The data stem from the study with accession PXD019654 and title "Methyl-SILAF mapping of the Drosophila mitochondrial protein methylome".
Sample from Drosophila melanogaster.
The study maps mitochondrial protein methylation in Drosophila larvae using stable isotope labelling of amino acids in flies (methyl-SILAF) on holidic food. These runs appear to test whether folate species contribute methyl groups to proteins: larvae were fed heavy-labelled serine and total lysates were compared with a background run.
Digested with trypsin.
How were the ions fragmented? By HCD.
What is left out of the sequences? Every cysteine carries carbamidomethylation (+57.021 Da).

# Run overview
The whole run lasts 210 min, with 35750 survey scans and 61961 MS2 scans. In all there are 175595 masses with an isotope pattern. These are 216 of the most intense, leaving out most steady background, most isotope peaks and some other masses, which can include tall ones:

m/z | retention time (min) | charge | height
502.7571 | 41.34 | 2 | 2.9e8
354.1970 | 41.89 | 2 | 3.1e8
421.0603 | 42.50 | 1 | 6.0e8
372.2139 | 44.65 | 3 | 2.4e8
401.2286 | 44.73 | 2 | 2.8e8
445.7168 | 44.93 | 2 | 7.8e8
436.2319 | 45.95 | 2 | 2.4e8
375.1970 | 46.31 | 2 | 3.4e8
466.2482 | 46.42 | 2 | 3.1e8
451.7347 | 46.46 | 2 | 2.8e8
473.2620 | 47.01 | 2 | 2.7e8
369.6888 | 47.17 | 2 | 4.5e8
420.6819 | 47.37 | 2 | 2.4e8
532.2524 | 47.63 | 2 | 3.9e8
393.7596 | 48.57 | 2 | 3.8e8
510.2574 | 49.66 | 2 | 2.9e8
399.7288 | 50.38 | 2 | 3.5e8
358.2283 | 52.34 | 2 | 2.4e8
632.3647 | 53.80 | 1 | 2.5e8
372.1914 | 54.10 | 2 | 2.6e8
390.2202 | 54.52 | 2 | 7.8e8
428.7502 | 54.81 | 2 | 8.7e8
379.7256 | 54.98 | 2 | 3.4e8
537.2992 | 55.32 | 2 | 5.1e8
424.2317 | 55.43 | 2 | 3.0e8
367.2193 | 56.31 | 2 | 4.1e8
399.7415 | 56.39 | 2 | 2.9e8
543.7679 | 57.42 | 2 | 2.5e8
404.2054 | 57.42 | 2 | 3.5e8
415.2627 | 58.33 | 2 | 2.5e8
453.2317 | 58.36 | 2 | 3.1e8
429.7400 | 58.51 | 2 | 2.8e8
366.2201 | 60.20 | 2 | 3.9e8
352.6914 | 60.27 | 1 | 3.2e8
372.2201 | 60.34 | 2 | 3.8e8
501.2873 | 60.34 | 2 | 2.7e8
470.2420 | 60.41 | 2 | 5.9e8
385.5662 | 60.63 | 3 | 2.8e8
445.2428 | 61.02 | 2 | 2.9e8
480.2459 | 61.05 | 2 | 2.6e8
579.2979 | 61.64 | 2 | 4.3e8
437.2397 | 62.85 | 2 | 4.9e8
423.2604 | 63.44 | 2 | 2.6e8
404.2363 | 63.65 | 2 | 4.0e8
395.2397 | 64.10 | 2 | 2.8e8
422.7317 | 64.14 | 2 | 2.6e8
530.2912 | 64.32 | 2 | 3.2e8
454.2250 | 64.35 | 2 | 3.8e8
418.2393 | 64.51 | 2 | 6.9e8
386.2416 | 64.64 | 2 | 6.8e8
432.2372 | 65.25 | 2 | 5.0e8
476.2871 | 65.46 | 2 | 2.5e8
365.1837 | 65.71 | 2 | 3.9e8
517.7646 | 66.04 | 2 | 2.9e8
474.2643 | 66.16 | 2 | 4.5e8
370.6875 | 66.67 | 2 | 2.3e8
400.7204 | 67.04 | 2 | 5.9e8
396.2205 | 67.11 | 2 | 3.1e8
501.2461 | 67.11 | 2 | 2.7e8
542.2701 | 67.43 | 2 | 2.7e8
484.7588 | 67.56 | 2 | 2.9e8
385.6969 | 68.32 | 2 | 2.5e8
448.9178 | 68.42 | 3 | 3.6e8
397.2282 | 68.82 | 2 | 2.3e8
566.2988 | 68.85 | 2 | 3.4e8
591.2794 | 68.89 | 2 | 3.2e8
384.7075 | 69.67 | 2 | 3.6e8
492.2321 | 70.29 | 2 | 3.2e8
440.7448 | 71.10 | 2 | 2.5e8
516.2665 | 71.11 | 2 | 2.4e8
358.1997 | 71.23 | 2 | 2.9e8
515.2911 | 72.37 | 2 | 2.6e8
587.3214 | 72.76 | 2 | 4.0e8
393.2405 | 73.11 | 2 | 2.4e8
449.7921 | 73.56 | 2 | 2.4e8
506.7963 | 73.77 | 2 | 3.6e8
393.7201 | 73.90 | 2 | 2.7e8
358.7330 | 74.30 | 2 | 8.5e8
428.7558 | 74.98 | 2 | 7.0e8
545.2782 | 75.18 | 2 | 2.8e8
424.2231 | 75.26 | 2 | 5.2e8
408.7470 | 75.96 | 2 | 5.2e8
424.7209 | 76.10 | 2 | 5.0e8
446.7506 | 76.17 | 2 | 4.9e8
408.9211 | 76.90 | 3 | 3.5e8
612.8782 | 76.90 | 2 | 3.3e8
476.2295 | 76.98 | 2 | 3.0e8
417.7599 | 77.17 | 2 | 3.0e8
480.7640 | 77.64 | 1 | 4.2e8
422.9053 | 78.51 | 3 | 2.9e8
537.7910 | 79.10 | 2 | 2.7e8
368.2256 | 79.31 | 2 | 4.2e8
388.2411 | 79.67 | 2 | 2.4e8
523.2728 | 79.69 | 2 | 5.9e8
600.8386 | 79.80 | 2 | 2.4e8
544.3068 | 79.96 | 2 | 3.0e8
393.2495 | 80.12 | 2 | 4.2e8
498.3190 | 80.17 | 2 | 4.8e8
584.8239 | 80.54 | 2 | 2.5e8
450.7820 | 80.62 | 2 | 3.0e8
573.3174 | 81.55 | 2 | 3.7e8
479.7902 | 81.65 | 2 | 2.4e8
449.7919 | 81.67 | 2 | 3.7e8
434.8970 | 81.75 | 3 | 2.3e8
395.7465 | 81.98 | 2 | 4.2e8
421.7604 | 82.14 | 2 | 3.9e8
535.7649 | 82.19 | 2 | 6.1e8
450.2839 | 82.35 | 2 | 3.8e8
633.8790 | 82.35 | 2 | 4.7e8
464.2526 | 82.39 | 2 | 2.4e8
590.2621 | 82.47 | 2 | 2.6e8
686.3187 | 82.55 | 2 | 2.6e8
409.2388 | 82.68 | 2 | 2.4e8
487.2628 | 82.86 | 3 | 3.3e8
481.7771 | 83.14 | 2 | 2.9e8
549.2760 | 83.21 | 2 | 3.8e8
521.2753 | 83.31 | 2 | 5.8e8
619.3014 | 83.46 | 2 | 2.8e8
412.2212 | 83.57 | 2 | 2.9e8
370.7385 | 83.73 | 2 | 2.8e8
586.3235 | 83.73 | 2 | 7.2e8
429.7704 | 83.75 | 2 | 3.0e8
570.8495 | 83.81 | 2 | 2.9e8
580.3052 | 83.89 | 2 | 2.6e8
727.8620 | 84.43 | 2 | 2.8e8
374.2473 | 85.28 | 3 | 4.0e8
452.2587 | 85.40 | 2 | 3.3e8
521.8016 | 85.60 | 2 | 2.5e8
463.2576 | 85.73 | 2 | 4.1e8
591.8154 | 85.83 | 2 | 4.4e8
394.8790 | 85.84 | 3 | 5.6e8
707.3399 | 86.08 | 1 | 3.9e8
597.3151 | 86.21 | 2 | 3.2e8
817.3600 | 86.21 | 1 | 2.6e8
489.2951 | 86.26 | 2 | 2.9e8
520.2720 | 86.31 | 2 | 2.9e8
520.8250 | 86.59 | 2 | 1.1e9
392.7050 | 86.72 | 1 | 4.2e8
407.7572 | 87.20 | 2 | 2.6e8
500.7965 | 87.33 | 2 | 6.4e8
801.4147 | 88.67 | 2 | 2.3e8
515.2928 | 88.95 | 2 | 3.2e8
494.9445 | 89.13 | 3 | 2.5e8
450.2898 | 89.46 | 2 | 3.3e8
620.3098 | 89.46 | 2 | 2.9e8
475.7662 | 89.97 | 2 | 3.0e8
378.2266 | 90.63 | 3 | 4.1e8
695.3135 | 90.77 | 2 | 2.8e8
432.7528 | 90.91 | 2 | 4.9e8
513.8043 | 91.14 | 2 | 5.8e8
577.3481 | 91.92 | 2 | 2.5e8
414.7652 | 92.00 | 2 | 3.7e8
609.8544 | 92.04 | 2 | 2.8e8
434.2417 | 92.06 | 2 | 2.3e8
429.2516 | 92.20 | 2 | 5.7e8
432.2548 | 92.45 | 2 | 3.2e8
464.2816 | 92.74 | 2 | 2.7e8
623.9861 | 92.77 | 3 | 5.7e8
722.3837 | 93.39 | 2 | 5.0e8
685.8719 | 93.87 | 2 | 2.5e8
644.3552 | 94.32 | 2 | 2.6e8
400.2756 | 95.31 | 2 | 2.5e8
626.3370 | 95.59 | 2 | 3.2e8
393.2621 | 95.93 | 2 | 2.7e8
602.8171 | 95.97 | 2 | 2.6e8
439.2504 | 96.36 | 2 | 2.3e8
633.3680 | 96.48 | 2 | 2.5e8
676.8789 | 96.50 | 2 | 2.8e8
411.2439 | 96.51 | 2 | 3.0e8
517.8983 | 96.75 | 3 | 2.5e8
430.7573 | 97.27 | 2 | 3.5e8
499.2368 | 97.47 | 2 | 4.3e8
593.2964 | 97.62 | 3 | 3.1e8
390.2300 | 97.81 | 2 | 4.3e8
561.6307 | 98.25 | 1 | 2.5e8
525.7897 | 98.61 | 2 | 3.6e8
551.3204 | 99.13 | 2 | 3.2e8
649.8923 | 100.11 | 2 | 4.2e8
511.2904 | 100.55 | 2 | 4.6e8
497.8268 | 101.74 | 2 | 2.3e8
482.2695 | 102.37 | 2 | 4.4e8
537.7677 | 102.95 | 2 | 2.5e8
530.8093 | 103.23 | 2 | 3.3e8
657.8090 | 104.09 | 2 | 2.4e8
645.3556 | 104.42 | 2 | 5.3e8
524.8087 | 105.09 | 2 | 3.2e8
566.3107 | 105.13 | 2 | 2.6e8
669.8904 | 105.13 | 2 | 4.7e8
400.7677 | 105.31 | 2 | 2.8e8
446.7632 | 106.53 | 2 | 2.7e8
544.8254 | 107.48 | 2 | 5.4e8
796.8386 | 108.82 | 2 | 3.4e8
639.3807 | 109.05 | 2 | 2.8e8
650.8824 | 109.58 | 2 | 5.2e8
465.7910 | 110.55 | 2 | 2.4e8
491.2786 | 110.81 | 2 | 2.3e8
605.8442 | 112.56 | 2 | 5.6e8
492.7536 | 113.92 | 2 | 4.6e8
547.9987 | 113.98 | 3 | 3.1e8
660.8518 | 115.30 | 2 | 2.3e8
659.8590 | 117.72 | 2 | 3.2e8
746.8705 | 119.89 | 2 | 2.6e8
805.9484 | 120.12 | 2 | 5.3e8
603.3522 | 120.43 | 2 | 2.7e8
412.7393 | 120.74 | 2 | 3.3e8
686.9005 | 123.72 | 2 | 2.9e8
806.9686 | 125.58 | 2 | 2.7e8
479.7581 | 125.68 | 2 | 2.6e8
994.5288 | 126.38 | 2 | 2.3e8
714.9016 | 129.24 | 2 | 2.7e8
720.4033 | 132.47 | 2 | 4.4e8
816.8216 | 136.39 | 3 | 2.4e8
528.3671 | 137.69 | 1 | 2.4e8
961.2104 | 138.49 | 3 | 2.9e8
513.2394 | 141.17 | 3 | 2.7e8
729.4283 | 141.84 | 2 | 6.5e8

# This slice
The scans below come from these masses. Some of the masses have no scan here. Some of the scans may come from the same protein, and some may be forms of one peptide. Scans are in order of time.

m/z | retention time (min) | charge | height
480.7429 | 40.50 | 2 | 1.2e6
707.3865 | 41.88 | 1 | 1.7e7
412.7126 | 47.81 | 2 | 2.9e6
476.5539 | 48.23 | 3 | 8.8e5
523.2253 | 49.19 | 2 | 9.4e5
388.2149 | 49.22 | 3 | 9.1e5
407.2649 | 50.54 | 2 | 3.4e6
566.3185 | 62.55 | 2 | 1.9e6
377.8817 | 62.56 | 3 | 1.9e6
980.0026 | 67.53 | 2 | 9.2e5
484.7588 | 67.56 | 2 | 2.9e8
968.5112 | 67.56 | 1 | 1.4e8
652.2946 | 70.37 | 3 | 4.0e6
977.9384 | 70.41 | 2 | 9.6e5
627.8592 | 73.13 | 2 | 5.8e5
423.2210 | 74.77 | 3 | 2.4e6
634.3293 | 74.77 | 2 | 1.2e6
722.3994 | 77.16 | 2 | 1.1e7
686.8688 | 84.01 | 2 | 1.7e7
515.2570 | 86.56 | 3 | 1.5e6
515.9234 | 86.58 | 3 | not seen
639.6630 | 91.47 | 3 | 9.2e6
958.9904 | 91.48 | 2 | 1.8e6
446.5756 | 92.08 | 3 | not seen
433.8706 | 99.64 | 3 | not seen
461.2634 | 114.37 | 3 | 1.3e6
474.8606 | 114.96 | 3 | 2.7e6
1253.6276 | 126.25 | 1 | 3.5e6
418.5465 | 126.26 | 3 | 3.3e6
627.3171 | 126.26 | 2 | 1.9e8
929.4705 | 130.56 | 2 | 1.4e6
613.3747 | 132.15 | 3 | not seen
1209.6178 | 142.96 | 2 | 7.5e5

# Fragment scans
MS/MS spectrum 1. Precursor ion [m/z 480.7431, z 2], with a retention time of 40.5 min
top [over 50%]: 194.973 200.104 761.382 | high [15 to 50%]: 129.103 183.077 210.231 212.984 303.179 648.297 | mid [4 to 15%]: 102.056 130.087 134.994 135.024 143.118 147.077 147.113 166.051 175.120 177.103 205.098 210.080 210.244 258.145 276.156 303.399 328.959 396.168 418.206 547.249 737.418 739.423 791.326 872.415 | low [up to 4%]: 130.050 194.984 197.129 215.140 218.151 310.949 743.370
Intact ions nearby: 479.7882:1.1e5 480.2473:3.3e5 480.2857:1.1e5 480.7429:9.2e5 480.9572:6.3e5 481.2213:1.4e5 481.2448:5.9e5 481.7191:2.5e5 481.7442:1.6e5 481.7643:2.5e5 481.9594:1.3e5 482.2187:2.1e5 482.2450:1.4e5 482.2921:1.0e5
Matched peaks: {"y1 +K": 147.113, "y5": 648.297, "y6 +L": 761.382, "b2 +QA": 200.104, "y1-H2O": 129.103, "y1-NH3": 130.087, "y6-H2O": 743.370, "b2-NH3": 183.077}
Leading candidate: QALDDRDK
Assignment confidence: high
Runners-up: AQLDDRDK - very low
Two adjacent residues could be the other way round.
From: Centrosomal protein Cep290 (Cep290, Q9W0M1)

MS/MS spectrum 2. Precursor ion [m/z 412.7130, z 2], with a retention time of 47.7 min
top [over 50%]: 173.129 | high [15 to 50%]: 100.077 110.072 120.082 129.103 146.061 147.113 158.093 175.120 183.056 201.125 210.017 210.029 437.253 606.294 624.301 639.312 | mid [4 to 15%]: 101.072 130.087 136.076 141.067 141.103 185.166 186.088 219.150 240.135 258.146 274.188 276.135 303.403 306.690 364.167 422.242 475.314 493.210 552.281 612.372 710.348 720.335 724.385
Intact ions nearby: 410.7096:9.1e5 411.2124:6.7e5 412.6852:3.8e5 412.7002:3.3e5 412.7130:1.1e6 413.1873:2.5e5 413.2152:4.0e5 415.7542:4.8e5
Matched peaks: {"y1 +K": 147.113, "y3 +FQ": 422.242, "y5 +SD": 624.301, "b2 +TV": 201.125, "y1-H2O": 129.103, "y1-NH3": 130.087, "y2-NH3": 258.146, "y5-H2O": 606.294, "a2": 173.129, "imm. Q": 101.072, "imm. F": 120.082}
Leading candidate: TVSDFQK
Assignment confidence: high
From: FI20020p1 (Nt5c, A1Z7V9)
Likely co-fragmented peptide: NASDYVR, charge 2, m/z 412.70; its peaks: y1 175.120, b2 186.088, y2 274.188, y3 437.253, y4 552.281, y5 639.312, y6 710.348

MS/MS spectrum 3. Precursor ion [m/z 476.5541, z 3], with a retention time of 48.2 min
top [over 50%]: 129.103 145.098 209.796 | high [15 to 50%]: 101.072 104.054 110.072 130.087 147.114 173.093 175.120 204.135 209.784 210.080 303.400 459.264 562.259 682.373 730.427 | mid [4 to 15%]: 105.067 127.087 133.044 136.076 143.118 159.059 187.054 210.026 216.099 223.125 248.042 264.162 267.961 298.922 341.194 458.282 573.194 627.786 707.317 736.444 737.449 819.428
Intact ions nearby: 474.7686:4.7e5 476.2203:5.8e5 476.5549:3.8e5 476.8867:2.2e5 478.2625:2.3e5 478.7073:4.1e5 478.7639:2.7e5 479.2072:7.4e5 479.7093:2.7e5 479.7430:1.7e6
Matched peaks: {"y1 +K": 147.114, "y2 +G": 204.135, "y3 +H": 341.194, "y6 +PIM": 682.373, "y7 +H": 819.428, "y10 2+ +GSC": 562.259, "y11 2+ +M": 627.786, "b2 +TA": 173.093, "y1-H2O": 129.103, "y1-NH3": 130.087, "a2": 145.098, "imm. M": 104.054, "imm. H": 110.072, "imm. C(cam)": 133.044}
Leading candidate: TAMGSCHPIMHGK as its M+1 isotope
Assignment confidence: very high
From: FI20020p1 (Nt5c, A1Z7V9)

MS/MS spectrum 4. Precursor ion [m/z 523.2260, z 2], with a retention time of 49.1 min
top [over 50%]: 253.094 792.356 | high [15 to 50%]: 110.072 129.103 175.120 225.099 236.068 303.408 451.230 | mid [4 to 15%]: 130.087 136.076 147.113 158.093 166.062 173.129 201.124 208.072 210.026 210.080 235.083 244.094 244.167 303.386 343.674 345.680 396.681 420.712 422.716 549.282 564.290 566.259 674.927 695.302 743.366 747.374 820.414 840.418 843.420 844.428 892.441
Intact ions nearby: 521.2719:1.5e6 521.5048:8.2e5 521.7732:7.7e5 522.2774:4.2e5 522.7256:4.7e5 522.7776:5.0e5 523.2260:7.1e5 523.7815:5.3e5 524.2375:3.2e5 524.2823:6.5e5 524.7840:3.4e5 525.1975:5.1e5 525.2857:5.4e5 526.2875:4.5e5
Matched peaks: nothing assigned
Leading candidate: unknown

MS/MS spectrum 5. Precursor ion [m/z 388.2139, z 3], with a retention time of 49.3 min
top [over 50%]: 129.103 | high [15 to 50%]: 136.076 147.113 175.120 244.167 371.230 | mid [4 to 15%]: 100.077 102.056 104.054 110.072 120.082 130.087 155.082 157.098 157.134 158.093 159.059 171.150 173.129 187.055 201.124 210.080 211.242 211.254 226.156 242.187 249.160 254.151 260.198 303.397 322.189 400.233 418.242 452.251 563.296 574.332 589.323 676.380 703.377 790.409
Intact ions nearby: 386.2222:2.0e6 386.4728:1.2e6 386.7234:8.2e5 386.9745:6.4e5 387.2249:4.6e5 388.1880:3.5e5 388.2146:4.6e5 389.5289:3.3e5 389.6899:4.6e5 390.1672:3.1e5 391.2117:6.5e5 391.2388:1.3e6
Matched peaks: {"y1 +R": 175.120, "y3 +KD": 418.242, "y5 +GV": 574.332, "y6 +E": 703.377, "y7 +S": 790.409, "y8 2+ +L": 452.251, "y1-NH3": 158.093, "y3-H2O": 400.233, "imm. E": 102.056, "imm. M": 104.054}
Leading candidate: MKLSEGVKDR
Assignment confidence: very high
From: Mitochondrial import receptor subunit TOM7 homolog (Tom7, Q7K036)

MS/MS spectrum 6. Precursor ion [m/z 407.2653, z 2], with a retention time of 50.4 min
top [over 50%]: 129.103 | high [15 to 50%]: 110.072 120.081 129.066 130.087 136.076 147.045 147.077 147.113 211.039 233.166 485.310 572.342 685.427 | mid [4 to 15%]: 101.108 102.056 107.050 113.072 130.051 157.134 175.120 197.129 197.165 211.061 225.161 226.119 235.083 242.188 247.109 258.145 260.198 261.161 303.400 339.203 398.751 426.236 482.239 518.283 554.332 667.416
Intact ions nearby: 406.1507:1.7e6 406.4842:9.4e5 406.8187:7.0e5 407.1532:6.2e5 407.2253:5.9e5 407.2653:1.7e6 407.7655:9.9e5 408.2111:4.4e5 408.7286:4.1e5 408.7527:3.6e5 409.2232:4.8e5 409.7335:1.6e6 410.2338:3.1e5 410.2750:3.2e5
Matched peaks: {"y1 +K": 147.113, "y2 +L": 260.198, "y5 +PGA": 485.310, "y6 +S": 572.342, "y7 +L": 685.427, "b2 +KL": 242.188, "b6": 554.332, "b7 +L": 667.416, "y1-H2O": 129.103, "y1-NH3": 130.087, "b2-NH3": 225.161, "a1": 101.108, "p-NH3 2+": 398.751, "internal PGA": 226.119, "internal PGAL": 339.203}
Leading candidate: KLSPGALK
Assignment confidence: very high
From: Uncharacterized protein (BcDNA:RE21592, A0A0B4KI23)

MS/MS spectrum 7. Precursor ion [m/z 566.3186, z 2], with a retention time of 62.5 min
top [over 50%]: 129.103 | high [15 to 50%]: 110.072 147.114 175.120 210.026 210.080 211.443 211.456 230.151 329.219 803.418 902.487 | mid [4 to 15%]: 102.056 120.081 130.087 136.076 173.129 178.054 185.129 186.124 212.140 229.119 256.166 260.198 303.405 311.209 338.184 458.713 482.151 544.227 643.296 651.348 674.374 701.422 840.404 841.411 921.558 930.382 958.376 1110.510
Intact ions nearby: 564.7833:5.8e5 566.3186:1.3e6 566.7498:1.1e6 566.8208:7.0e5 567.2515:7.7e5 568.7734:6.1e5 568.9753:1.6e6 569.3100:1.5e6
Matched peaks: {"y1 +K": 147.114, "y2 +L": 260.198, "y6": 674.374, "y7 +E": 803.418, "y8 +V": 902.487, "b2 +TK": 230.151, "b3 +V": 329.219, "y1-H2O": 129.103, "y1-NH3": 130.087, "b2-H2O": 212.140, "b3-H2O": 311.209, "imm. E": 102.056}
Leading candidate: TKVEADEVLK
Assignment confidence: very high
From: FI20020p1 (Nt5c, A1Z7V9)

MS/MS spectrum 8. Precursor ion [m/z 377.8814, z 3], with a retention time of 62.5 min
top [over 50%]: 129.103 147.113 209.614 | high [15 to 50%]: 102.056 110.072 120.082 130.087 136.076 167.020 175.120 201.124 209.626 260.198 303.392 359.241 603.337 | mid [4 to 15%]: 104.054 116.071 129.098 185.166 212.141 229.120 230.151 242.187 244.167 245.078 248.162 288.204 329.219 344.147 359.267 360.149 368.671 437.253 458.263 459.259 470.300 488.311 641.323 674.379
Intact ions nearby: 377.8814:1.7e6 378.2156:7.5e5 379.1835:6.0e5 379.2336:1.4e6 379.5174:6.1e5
Same neutral mass as scan 7, at another charge and at about the same time. The peaks in common include scan 7's b2, b3, y1, y2 and y6.
Matched peaks: {"y1 +K": 147.113, "y2 +L": 260.198, "y3 +V": 359.267, "y4 +E": 488.311, "y5 +D": 603.337, "y6 +A": 674.379, "b2 +TK": 230.151, "b3 +V": 329.219, "b4 +E": 458.263, "y1-H2O": 129.103, "y1-NH3": 130.087, "y2-H2O": 242.187, "y4-H2O": 470.300, "b2-H2O": 212.141, "internal DEV": 344.147, "imm. E": 102.056}
Leading candidate: TKVEADEVLK
Assignment confidence: very high
From: FI20020p1 (Nt5c, A1Z7V9)

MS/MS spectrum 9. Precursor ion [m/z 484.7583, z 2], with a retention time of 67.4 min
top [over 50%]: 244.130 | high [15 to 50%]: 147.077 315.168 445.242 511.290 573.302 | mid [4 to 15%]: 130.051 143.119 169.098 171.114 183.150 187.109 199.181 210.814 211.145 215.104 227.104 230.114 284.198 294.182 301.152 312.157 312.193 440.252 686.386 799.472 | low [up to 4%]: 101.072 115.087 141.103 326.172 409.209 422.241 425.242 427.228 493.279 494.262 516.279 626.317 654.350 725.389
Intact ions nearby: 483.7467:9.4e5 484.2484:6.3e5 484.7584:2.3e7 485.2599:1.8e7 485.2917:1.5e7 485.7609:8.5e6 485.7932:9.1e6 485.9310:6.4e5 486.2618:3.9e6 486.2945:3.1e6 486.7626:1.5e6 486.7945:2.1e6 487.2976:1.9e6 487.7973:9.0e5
Matched peaks: {"y1 +Q": 147.077, "y2 +P": 244.130, "y3 +A": 315.168, "b2 +VD": 215.104, "b3 +P": 312.157, "b4 +I": 425.242, "b6 +TQ": 654.350, "b7 +A": 725.389, "y1-NH3": 130.051, "y2-NH3": 227.104, "a2": 187.109, "internal AP-CO": 141.103, "internal AP": 169.098, "internal PI-CO": 183.150, "internal PI": 211.145, "internal TQ": 230.114, "internal PIT-H2O": 294.182, "internal TQA": 301.152, "internal PIT": 312.193, "internal DPI": 326.172, "internal PITQ": 440.252, "internal PITQA": 511.290, "imm. Q": 101.072}
Leading candidate: VDPITQAPQ
Assignment confidence: very high
From: ATP synthase-coupling factor 6, mitochondrial (ATPsynCF6, Q24407)
Likely co-fragmented peptide: AVIIGAPGSGK, charge 2, m/z 485.29; its peaks: b2 171.114, b3 284.198, y5 445.242, y6 516.279, y7 573.302, y8 686.386, y9 799.472

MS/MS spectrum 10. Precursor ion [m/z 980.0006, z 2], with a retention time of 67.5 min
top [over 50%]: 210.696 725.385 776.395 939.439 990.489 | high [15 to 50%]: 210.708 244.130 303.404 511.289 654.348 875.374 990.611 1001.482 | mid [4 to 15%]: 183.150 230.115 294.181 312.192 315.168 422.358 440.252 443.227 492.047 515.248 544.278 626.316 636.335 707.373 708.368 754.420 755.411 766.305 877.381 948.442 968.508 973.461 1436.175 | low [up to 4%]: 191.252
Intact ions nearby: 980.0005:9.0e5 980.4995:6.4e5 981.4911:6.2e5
Matched peaks: {"y2 +PQ": 244.130, "y3 +A": 315.168, "y4 +Q": 443.227, "y5 +T": 544.278, "y7 +PI": 754.420, "y9 +VD": 968.508, "b12 2+": 708.368}
Leading candidate: EFQFPDVKVDPITQAPQ
Assignment confidence: moderate
From: ATP synthase-coupling factor 6, mitochondrial (ATPsynCF6, Q24407), if the peptide is right

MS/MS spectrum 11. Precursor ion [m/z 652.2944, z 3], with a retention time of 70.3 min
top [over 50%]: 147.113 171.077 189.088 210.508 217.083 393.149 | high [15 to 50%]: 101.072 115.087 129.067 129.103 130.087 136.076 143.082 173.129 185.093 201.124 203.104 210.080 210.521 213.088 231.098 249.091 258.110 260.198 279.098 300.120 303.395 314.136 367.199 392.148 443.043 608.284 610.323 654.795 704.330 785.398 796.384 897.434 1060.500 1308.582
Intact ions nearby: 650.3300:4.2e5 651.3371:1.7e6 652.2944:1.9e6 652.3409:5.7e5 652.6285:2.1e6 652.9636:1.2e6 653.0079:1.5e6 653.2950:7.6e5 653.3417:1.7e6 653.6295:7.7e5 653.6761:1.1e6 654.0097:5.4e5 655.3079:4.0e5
Matched peaks: {"y1 +K": 147.113, "y3 +GY": 367.199, "y5 +KD": 610.323, "y7 +AD": 796.384, "y8 +T": 897.434, "y9 +Y": 1060.500, "y11 +TM[+15.9949]": 1308.582, "y11 2+": 654.795, "y12 2+ +V": 704.330, "b2 +TD": 217.083, "y1-H2O": 129.103, "y1-NH3": 130.087, "b3-H2O": 300.120, "a2": 189.088, "internal TV-CO": 173.129, "internal TV": 201.124, "internal TE-CO": 203.104, "internal TE-H2O": 213.088, "internal TE": 231.098, "internal TM[+15.9949]": 249.091, "imm. Y": 136.076}
Leading candidate: TDTETVTM[+15.9949]YTADKDGYK
Assignment confidence: very high
From: Uncharacterized protein (BcDNA:RE21592, A0A0B4KI23)

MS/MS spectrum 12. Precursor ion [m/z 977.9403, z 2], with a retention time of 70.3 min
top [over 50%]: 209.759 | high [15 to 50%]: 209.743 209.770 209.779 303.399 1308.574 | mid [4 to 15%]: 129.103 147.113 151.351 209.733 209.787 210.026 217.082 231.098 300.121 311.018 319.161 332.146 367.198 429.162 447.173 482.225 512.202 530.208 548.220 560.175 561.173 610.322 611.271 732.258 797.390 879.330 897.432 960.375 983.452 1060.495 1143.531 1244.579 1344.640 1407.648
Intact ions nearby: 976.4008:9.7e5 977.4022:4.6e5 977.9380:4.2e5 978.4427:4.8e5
The same neutral mass as scan 11, at another charge and at about the same time. Shared peaks include that scan's b2, y1, y3, y5, y8, y9 and y11.
Matched peaks: {"y1 +K": 147.113, "y3 +GY": 367.198, "y4 +D": 482.225, "y5 +K": 610.322, "y8 +TAD": 897.432, "y9 +Y": 1060.495, "y11 +TM[+15.9949]": 1308.574, "y12 +V": 1407.648, "b2 +TD": 217.082, "b4 +TE": 447.173, "b5 +T": 548.220, "y1-H2O": 129.103, "y10-CH4SO": 1143.531, "y11-CH4SO": 1244.579, "b3-H2O": 300.121, "b4-H2O": 429.162, "b5-H2O": 530.208, "internal TET": 332.146}
Leading candidate: TDTETVTM[+15.9949]YTADKDGYK
Assignment confidence: very high
From: Uncharacterized protein (BcDNA:RE21592, A0A0B4KI23)

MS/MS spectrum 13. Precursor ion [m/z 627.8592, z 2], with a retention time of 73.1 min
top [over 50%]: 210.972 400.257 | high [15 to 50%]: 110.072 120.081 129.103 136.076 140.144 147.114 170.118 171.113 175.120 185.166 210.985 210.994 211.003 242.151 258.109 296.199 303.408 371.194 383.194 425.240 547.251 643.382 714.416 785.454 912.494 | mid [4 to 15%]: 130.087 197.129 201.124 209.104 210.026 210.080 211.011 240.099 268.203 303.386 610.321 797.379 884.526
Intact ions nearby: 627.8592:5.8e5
Matched peaks: {"y1 +K": 147.114, "y6": 643.382, "y7 +A": 714.416, "y8 +A": 785.454, "y9 +V": 884.526, "b2 +VA": 171.113, "b3 +A": 242.151, "b4 +E": 371.194, "y1-H2O": 129.103, "y1-NH3": 130.087, "y2-NH3": 201.124}
Leading candidate: VAAEVAAPLSQAK
Assignment confidence: very high
From: Flotillin-1 (Flo1, O61491)

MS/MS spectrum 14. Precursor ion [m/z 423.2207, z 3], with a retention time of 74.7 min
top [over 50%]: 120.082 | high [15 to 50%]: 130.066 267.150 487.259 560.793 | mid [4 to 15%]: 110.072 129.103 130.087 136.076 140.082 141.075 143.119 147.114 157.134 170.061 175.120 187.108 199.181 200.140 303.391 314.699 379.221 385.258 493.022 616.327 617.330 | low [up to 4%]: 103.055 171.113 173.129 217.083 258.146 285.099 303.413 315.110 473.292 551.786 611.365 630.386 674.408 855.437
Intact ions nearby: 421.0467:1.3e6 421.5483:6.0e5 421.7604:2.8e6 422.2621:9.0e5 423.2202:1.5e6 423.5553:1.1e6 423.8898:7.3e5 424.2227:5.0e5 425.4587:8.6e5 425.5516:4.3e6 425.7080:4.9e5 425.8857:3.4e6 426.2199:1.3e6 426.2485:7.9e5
Matched peaks: {"y1 +R": 175.120, "y3 +PI": 385.258, "y5 2+ +SR": 314.699, "y6 2+ +E": 379.221, "y8 2+ +TD": 487.259, "y9 2+ +F": 560.793, "y5-NH3": 611.365, "y7-NH3": 855.437, "y9-H2O 2+": 551.786, "a2": 267.150, "internal TD": 217.083, "imm. F": 120.082}
Leading candidate: FFTDESRPIR
Assignment confidence: very high
From: FI20020p1 (Nt5c, A1Z7V9)

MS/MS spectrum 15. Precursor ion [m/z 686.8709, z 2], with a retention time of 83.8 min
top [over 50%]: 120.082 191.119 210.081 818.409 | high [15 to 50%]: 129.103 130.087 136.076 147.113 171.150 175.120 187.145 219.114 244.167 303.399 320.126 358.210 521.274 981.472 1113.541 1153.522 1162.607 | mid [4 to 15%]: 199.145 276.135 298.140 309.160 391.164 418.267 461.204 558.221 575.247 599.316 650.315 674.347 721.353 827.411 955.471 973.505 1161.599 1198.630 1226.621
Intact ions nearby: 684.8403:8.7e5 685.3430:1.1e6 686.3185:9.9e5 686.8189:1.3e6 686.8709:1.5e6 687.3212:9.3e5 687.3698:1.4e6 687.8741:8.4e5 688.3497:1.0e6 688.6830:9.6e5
Matched peaks: {"y1 +K": 147.113, "y4 +GTL": 418.267, "b2 +VV": 199.145, "b8": 827.411, "b9 +Q": 955.471, "b11 +GT": 1113.541, "b12 +L": 1226.621, "y1-H2O": 129.103, "y1-NH3": 130.087, "a2": 171.150, "a12": 1198.630}
Leading candidate: VVEEAADLQGTLK
Assignment confidence: low
From: Protein still life, isoforms C/SIF type 2 (sif, P91620), if the peptide is right
Likely co-fragmented peptide: AFGDYPAEYNPK, charge 2, m/z 686.32; its peaks: b2 219.114, y2 244.167, b3 276.135, y3 358.210, b4 391.164, y4 521.274, y5 650.315, y6 721.353, y7 818.409, y8 981.472, y10 1153.522

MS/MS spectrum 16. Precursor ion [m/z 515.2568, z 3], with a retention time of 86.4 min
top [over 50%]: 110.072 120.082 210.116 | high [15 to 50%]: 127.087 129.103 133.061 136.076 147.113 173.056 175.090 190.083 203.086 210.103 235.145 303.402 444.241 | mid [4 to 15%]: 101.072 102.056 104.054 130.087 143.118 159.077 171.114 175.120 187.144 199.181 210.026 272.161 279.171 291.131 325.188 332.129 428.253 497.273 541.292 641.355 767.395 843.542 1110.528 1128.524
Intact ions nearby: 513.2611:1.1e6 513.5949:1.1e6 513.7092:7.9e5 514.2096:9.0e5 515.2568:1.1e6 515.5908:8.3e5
Matched peaks: {"y2 +FI": 279.171, "b4": 444.241, "b5 +P": 541.292, "b10": 1128.524, "b10-H2O": 1110.528, "imm. E": 102.056, "imm. M": 104.054, "imm. H": 110.072, "imm. F": 120.082, "imm. Y": 136.076}
Leading candidate: RGVMPHEYASHFI
Assignment confidence: high
From: FI20020p1 (Nt5c, A1Z7V9)

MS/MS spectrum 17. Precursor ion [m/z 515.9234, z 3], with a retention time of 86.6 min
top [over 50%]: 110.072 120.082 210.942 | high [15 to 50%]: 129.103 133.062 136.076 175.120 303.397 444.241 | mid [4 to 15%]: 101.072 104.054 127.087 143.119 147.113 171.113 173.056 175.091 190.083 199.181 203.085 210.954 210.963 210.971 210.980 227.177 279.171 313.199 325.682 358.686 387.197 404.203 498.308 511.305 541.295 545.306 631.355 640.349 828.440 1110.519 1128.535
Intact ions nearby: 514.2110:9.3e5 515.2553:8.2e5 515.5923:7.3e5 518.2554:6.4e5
Matched peaks: {"y2 +FI": 279.171, "b3 +RGV": 313.199, "b4 +M": 444.241, "b5 +P": 541.295, "b7 2+ +HE": 404.203, "b10 +YAS": 1128.535, "b10-H2O": 1110.519, "imm. M": 104.054, "imm. H": 110.072, "imm. F": 120.082, "imm. Y": 136.076}
Leading candidate: RGVMPHEYASHFI as its M+2 isotope
Assignment confidence: very high
From: FI20020p1 (Nt5c, A1Z7V9)

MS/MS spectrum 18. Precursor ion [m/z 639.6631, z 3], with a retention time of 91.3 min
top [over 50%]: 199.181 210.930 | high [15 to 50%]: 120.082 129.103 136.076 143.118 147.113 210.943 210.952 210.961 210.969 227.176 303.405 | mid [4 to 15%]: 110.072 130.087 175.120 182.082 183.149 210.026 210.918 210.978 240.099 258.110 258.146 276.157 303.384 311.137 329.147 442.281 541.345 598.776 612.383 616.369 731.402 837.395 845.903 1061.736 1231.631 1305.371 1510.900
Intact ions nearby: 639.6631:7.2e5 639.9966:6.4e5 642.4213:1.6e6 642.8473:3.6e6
Matched peaks: {"y1 +K": 147.113, "y2 +E": 276.157, "y5 +NLI": 616.369, "y6 +D": 731.402, "y10": 1231.631, "y14 2+": 845.903, "b2 +LL": 227.176, "y1-H2O": 129.103, "y1-NH3": 130.087, "y2-H2O": 258.146, "y14-NH3 2+": 837.395, "a2": 199.181, "internal EQA-H2O": 311.137, "internal EQA": 329.147}
Leading candidate: LLEQAMQEDKDNLIEK
Assignment confidence: high
From: Sterol carrier protein 2 (ScpX, Q9VJ43)

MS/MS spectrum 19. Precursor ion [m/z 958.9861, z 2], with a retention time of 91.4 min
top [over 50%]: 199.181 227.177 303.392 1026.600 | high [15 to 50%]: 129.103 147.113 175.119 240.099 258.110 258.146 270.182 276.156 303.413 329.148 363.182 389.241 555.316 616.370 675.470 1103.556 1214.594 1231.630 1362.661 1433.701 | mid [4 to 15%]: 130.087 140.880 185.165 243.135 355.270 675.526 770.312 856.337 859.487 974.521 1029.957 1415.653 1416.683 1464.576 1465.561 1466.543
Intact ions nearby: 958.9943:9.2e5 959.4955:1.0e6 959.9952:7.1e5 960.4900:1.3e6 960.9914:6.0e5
Same neutral mass as scan 18, in a different charge state and at about the same time. The peaks in common include that scan's b2, y1, y2, y5 and y10.
Matched peaks: {"y1 +K": 147.113, "y2 +E": 276.156, "y3 +I": 389.241, "y5 +NL": 616.370, "y7 +KD": 859.487, "y8 +D": 974.521, "y9 +E": 1103.556, "y10 +Q": 1231.630, "y11 +M": 1362.661, "y12 +A": 1433.701, "b2 +LL": 227.177, "b5 +EQA": 555.316, "b12": 1415.653, "y1-H2O": 129.103, "y1-NH3": 130.087, "y2-H2O": 258.146, "y10-NH3": 1214.594, "y12-NH3": 1416.683, "a2": 199.181, "internal EQ-H2O": 240.099, "internal LE": 243.135, "internal EQ": 258.110, "internal EQA": 329.148}
Leading candidate: LLEQAMQEDKDNLIEK
Assignment confidence: very high
From: Sterol carrier protein 2 (ScpX, Q9VJ43)

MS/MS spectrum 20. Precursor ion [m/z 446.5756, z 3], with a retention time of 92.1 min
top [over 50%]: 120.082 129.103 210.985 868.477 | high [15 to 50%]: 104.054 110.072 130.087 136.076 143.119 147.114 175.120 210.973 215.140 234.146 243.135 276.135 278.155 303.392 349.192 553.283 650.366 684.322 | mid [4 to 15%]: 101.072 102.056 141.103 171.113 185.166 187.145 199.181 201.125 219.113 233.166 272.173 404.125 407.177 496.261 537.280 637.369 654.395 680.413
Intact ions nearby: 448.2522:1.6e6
Matched peaks: {"y1 +K": 147.114, "y2 +M": 278.155, "y3 +A": 349.192, "y4 +F": 496.261, "y5 +G": 553.283, "y6 +M": 684.322, "b6": 654.395, "y1-H2O": 129.103, "y1-NH3": 130.087, "b4-H2O 2+": 233.166, "b6-NH3": 637.369, "internal GFA": 276.135, "internal MGFA": 407.177, "imm. Q": 101.072, "imm. M": 104.054, "imm. F": 120.082}
Leading candidate: IKIQGNMGFAMK
Assignment confidence: very high
From: Sterol carrier protein 2 (ScpX, Q9VJ43)

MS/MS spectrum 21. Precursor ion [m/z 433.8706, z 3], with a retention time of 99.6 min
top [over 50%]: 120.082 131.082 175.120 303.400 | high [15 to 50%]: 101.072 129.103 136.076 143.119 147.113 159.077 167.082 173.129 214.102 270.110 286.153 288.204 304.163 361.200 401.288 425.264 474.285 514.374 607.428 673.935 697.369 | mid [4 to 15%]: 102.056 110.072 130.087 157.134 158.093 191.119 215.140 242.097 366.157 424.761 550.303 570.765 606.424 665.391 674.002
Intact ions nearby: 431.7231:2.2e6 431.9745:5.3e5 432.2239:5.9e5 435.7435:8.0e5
Matched peaks: nothing assigned
Leading candidate: no confident match

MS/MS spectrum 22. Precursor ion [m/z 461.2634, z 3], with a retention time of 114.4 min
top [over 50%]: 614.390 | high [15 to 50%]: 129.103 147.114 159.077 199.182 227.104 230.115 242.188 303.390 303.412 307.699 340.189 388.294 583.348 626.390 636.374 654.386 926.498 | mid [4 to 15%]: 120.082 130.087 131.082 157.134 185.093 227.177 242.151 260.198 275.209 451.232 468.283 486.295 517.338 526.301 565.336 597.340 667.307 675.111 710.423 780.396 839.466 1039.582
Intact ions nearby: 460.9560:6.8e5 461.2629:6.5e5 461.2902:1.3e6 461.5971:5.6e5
Matched peaks: {"y1 +K": 147.114, "y2 +I": 260.198, "y4 +HE": 526.301, "y5 +A": 597.340, "y6 +L": 710.423, "y7 +E": 839.466, "y8 +S": 926.498, "y9 +I": 1039.582, "b2 +TG": 159.077, "b3 +A": 230.115, "y1-H2O": 129.103, "y1-NH3": 130.087, "y2-H2O": 242.188, "a2": 131.082, "internal GAI": 242.151, "internal ELAH": 451.232}
Leading candidate: TGAIISELAHEIK
Assignment confidence: very high
From: FI20020p1 (Nt5c, A1Z7V9)

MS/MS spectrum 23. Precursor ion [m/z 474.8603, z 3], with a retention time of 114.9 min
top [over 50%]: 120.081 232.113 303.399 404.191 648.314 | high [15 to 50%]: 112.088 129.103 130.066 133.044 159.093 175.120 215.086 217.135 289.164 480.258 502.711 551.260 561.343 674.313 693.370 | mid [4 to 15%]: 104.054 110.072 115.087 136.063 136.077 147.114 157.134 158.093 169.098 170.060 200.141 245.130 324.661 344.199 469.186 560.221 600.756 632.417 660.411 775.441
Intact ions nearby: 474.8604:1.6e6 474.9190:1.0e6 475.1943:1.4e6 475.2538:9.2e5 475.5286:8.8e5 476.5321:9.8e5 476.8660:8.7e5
Matched peaks: nothing assigned
Leading candidate: unidentified
Some peaks fit a peptide that may have been co-isolated: AKFTLVDPFDGGR, charge 3, m/z 474.92; its peaks: y1 175.120, b2 200.141, y3 289.164, y4 404.191, y5 551.260, b5 561.343, y6 648.314, b6 660.411

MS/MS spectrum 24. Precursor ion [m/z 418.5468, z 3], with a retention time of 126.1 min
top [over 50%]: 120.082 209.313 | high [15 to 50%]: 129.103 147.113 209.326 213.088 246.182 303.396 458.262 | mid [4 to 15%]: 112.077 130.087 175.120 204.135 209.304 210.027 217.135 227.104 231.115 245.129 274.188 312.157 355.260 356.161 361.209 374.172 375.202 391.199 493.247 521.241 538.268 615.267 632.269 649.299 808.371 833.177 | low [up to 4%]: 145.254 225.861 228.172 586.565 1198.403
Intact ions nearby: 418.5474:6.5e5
Matched peaks: {"y1 +K": 147.113, "y2 +V": 246.182, "y3 +D": 361.209, "y4 +P": 458.262, "b2 +FP": 245.129, "b3 +E": 374.172, "b4 +F": 521.241, "b5 +Q": 649.299, "y1-H2O": 129.103, "y1-NH3": 130.087, "y2-H2O": 228.172, "b3-H2O": 356.161, "b5-NH3": 632.269, "a2": 217.135, "a4": 493.247, "internal PD": 213.088, "internal PE": 227.104, "internal PDV": 312.157, "imm. F": 120.082}
Leading candidate: FPEFQFPDVK
Assignment confidence: very high
From: ATP synthase-coupling factor 6, mitochondrial (ATPsynCF6, Q24407)

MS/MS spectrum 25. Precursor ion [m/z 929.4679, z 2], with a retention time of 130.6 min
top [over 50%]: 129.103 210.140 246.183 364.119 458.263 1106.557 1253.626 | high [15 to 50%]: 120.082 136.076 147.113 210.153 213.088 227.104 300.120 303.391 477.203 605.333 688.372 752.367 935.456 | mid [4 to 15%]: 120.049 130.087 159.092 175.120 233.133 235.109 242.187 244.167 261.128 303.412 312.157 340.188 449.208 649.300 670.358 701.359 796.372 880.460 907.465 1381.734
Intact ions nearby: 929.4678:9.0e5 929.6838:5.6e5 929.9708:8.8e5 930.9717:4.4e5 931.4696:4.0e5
Compared with scan 24, this peptide measures about 604.30 Da heavier. Recurring here: that scan's y1, y2 and y4.
Matched peaks: {"y1 +K": 147.113, "y2 +V": 246.183, "y4 +PD": 458.263, "y5 +F": 605.333, "y7 +FQ": 880.460, "y9 +PE": 1106.557, "y10 +F": 1253.626, "b3 +TDM[+15.9949]": 364.119, "b4 +L": 477.203, "b6 +KF": 752.367, "y1-H2O": 129.103, "y1-NH3": 130.087, "b3-CH4SO": 300.120, "b6-CH4SO": 688.372, "a4": 449.208, "internal PD": 213.088, "internal PE": 227.104, "internal M[+15.9949]L-CO": 233.133, "internal LK": 242.187, "internal M[+15.9949]L": 261.128, "internal PDV": 312.157, "internal PEFQF": 649.300, "imm. F": 120.082}
Leading candidate: TDM[+15.9949]LKFPEFQFPDVK
Assignment confidence: high
From: ATP synthase-coupling factor 6, mitochondrial (ATPsynCF6, Q24407)

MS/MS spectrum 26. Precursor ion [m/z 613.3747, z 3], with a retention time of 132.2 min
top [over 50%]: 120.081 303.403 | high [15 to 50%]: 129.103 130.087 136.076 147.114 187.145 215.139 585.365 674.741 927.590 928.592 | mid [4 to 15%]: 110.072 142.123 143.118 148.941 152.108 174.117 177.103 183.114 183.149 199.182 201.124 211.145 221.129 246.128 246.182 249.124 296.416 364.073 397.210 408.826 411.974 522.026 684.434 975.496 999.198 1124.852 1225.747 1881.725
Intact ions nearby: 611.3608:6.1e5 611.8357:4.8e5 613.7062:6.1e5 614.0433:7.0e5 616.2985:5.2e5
Matched peaks: {"y1 +K": 147.114, "y2 +V": 246.182, "y5 +PEL": 585.365, "y6 +V": 684.434, "y11": 1225.747, "b2 +LT": 215.139, "y1-H2O": 129.103, "y1-NH3": 130.087, "a2": 187.145}
Leading candidate: LTGEVLSIVNKVPELVK
Assignment confidence: high
From: Flotillin-1 (Flo1, O61491)

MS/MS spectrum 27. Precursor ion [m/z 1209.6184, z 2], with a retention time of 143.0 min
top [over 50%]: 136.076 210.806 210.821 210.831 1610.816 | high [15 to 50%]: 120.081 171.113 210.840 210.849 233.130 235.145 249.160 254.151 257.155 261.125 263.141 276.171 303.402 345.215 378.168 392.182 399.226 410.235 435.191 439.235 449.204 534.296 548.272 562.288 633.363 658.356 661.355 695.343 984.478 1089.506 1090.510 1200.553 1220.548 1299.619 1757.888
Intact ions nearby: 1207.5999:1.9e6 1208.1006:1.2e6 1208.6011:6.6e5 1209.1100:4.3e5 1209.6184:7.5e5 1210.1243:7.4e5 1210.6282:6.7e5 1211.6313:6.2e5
Matched peaks: {"y3 +PTK": 345.215, "y6 +NQA": 658.356, "y8 +YY": 984.478, "y10 +SE": 1200.553, "y11 +V": 1299.619, "y14 +PTI": 1610.816, "y15 +F": 1757.888, "b2 +GL": 171.113, "b4 +LD": 399.226, "b5 +Y": 562.288, "b6 +V": 661.355, "a5": 534.296, "a6": 633.363, "internal DYV": 378.168, "internal LDY": 392.182, "imm. F": 120.081, "imm. Y": 136.076}
Leading candidate: GLLDYVFPTIVSEYYNQAPTK
Assignment confidence: very high
From: Uncharacterized protein (BcDNA:RE21592, A0A0B4KI23)

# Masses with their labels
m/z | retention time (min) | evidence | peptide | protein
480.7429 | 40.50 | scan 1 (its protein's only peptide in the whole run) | QALDDRDK | Cep290 (rests on one peptide)
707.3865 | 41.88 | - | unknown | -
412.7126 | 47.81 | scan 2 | TVSDFQK | Nt5c
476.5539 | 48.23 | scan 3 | TAMGSCHPIMHGK as its M+1 isotope | Nt5c
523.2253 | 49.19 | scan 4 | unknown | -
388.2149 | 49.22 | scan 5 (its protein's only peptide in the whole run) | MKLSEGVKDR | Tom7 (rests on one peptide)
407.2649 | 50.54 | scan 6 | KLSPGALK | Uncharacterized protein (A0A0B4KI23)
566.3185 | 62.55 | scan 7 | TKVEADEVLK | Nt5c
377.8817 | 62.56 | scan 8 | TKVEADEVLK | Nt5c
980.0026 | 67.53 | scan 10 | EFQFPDVKVDPITQAPQ (uncertain) | ATPsynCF6, if the peptide is right
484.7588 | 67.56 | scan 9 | VDPITQAPQ | ATPsynCF6
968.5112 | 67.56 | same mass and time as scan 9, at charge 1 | VDPITQAPQ | ATPsynCF6
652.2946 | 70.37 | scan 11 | TDTETVTM[+15.9949]YTADKDGYK | Uncharacterized protein (A0A0B4KI23)
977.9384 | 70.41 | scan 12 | TDTETVTM[+15.9949]YTADKDGYK | Uncharacterized protein (A0A0B4KI23)
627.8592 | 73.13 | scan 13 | VAAEVAAPLSQAK | Flo1
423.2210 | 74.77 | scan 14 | FFTDESRPIR | Nt5c
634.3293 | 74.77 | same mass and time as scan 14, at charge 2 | FFTDESRPIR | Nt5c
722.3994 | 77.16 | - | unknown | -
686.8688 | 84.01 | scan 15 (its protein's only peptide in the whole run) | VVEEAADLQGTLK (only a guess) | sif, if the peptide is right (rests on one peptide)
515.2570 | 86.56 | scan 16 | RGVMPHEYASHFI | Nt5c
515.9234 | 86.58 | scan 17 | RGVMPHEYASHFI as its M+2 isotope | Nt5c
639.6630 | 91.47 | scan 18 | LLEQAMQEDKDNLIEK | ScpX
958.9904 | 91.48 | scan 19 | LLEQAMQEDKDNLIEK | ScpX
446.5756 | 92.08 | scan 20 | IKIQGNMGFAMK | ScpX
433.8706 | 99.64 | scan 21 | unknown | -
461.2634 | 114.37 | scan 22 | TGAIISELAHEIK | Nt5c
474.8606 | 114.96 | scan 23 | unknown | -
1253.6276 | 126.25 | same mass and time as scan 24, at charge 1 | FPEFQFPDVK | ATPsynCF6
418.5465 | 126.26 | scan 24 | FPEFQFPDVK | ATPsynCF6
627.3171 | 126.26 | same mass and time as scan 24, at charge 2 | FPEFQFPDVK | ATPsynCF6
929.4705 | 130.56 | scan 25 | TDM[+15.9949]LKFPEFQFPDVK | ATPsynCF6
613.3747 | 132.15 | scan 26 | LTGEVLSIVNKVPELVK | Flo1
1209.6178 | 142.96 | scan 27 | GLLDYVFPTIVSEYYNQAPTK | Uncharacterized protein (A0A0B4KI23)

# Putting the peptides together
- Scans 2, 3, 7, 8, 14, 16, 17 and 22: 6 peptides of FI20020p1 (Nt5c, A1Z7V9). These scans cover residues 71-77, 193-202, 269-281, 349-358, 422-434 and 536-548 of its 548 residues.
- Scans 6, 11, 12 and 27: 3 peptides of Uncharacterized protein (BcDNA:RE21592, A0A0B4KI23). These scans cover residues 23-43, 87-103 and 112-119 of its 123 residues.
- Scans 9, 24 and 25: 3 peptides of ATP synthase-coupling factor 6, mitochondrial (ATPsynCF6, Q24407). These scans cover residues 83-106 of its 106 residues. Scan 10 may belong here too.
- Scans 13 and 26: 2 peptides of Flotillin-1 (Flo1, O61491). These scans cover residues 367-379 and 396-412 of its 426 residues.
- Scans 18, 19 and 20: 2 peptides of Sterol carrier protein 2 (ScpX, Q9VJ43). These scans cover residues 430-445 and 514-525 of its 544 residues.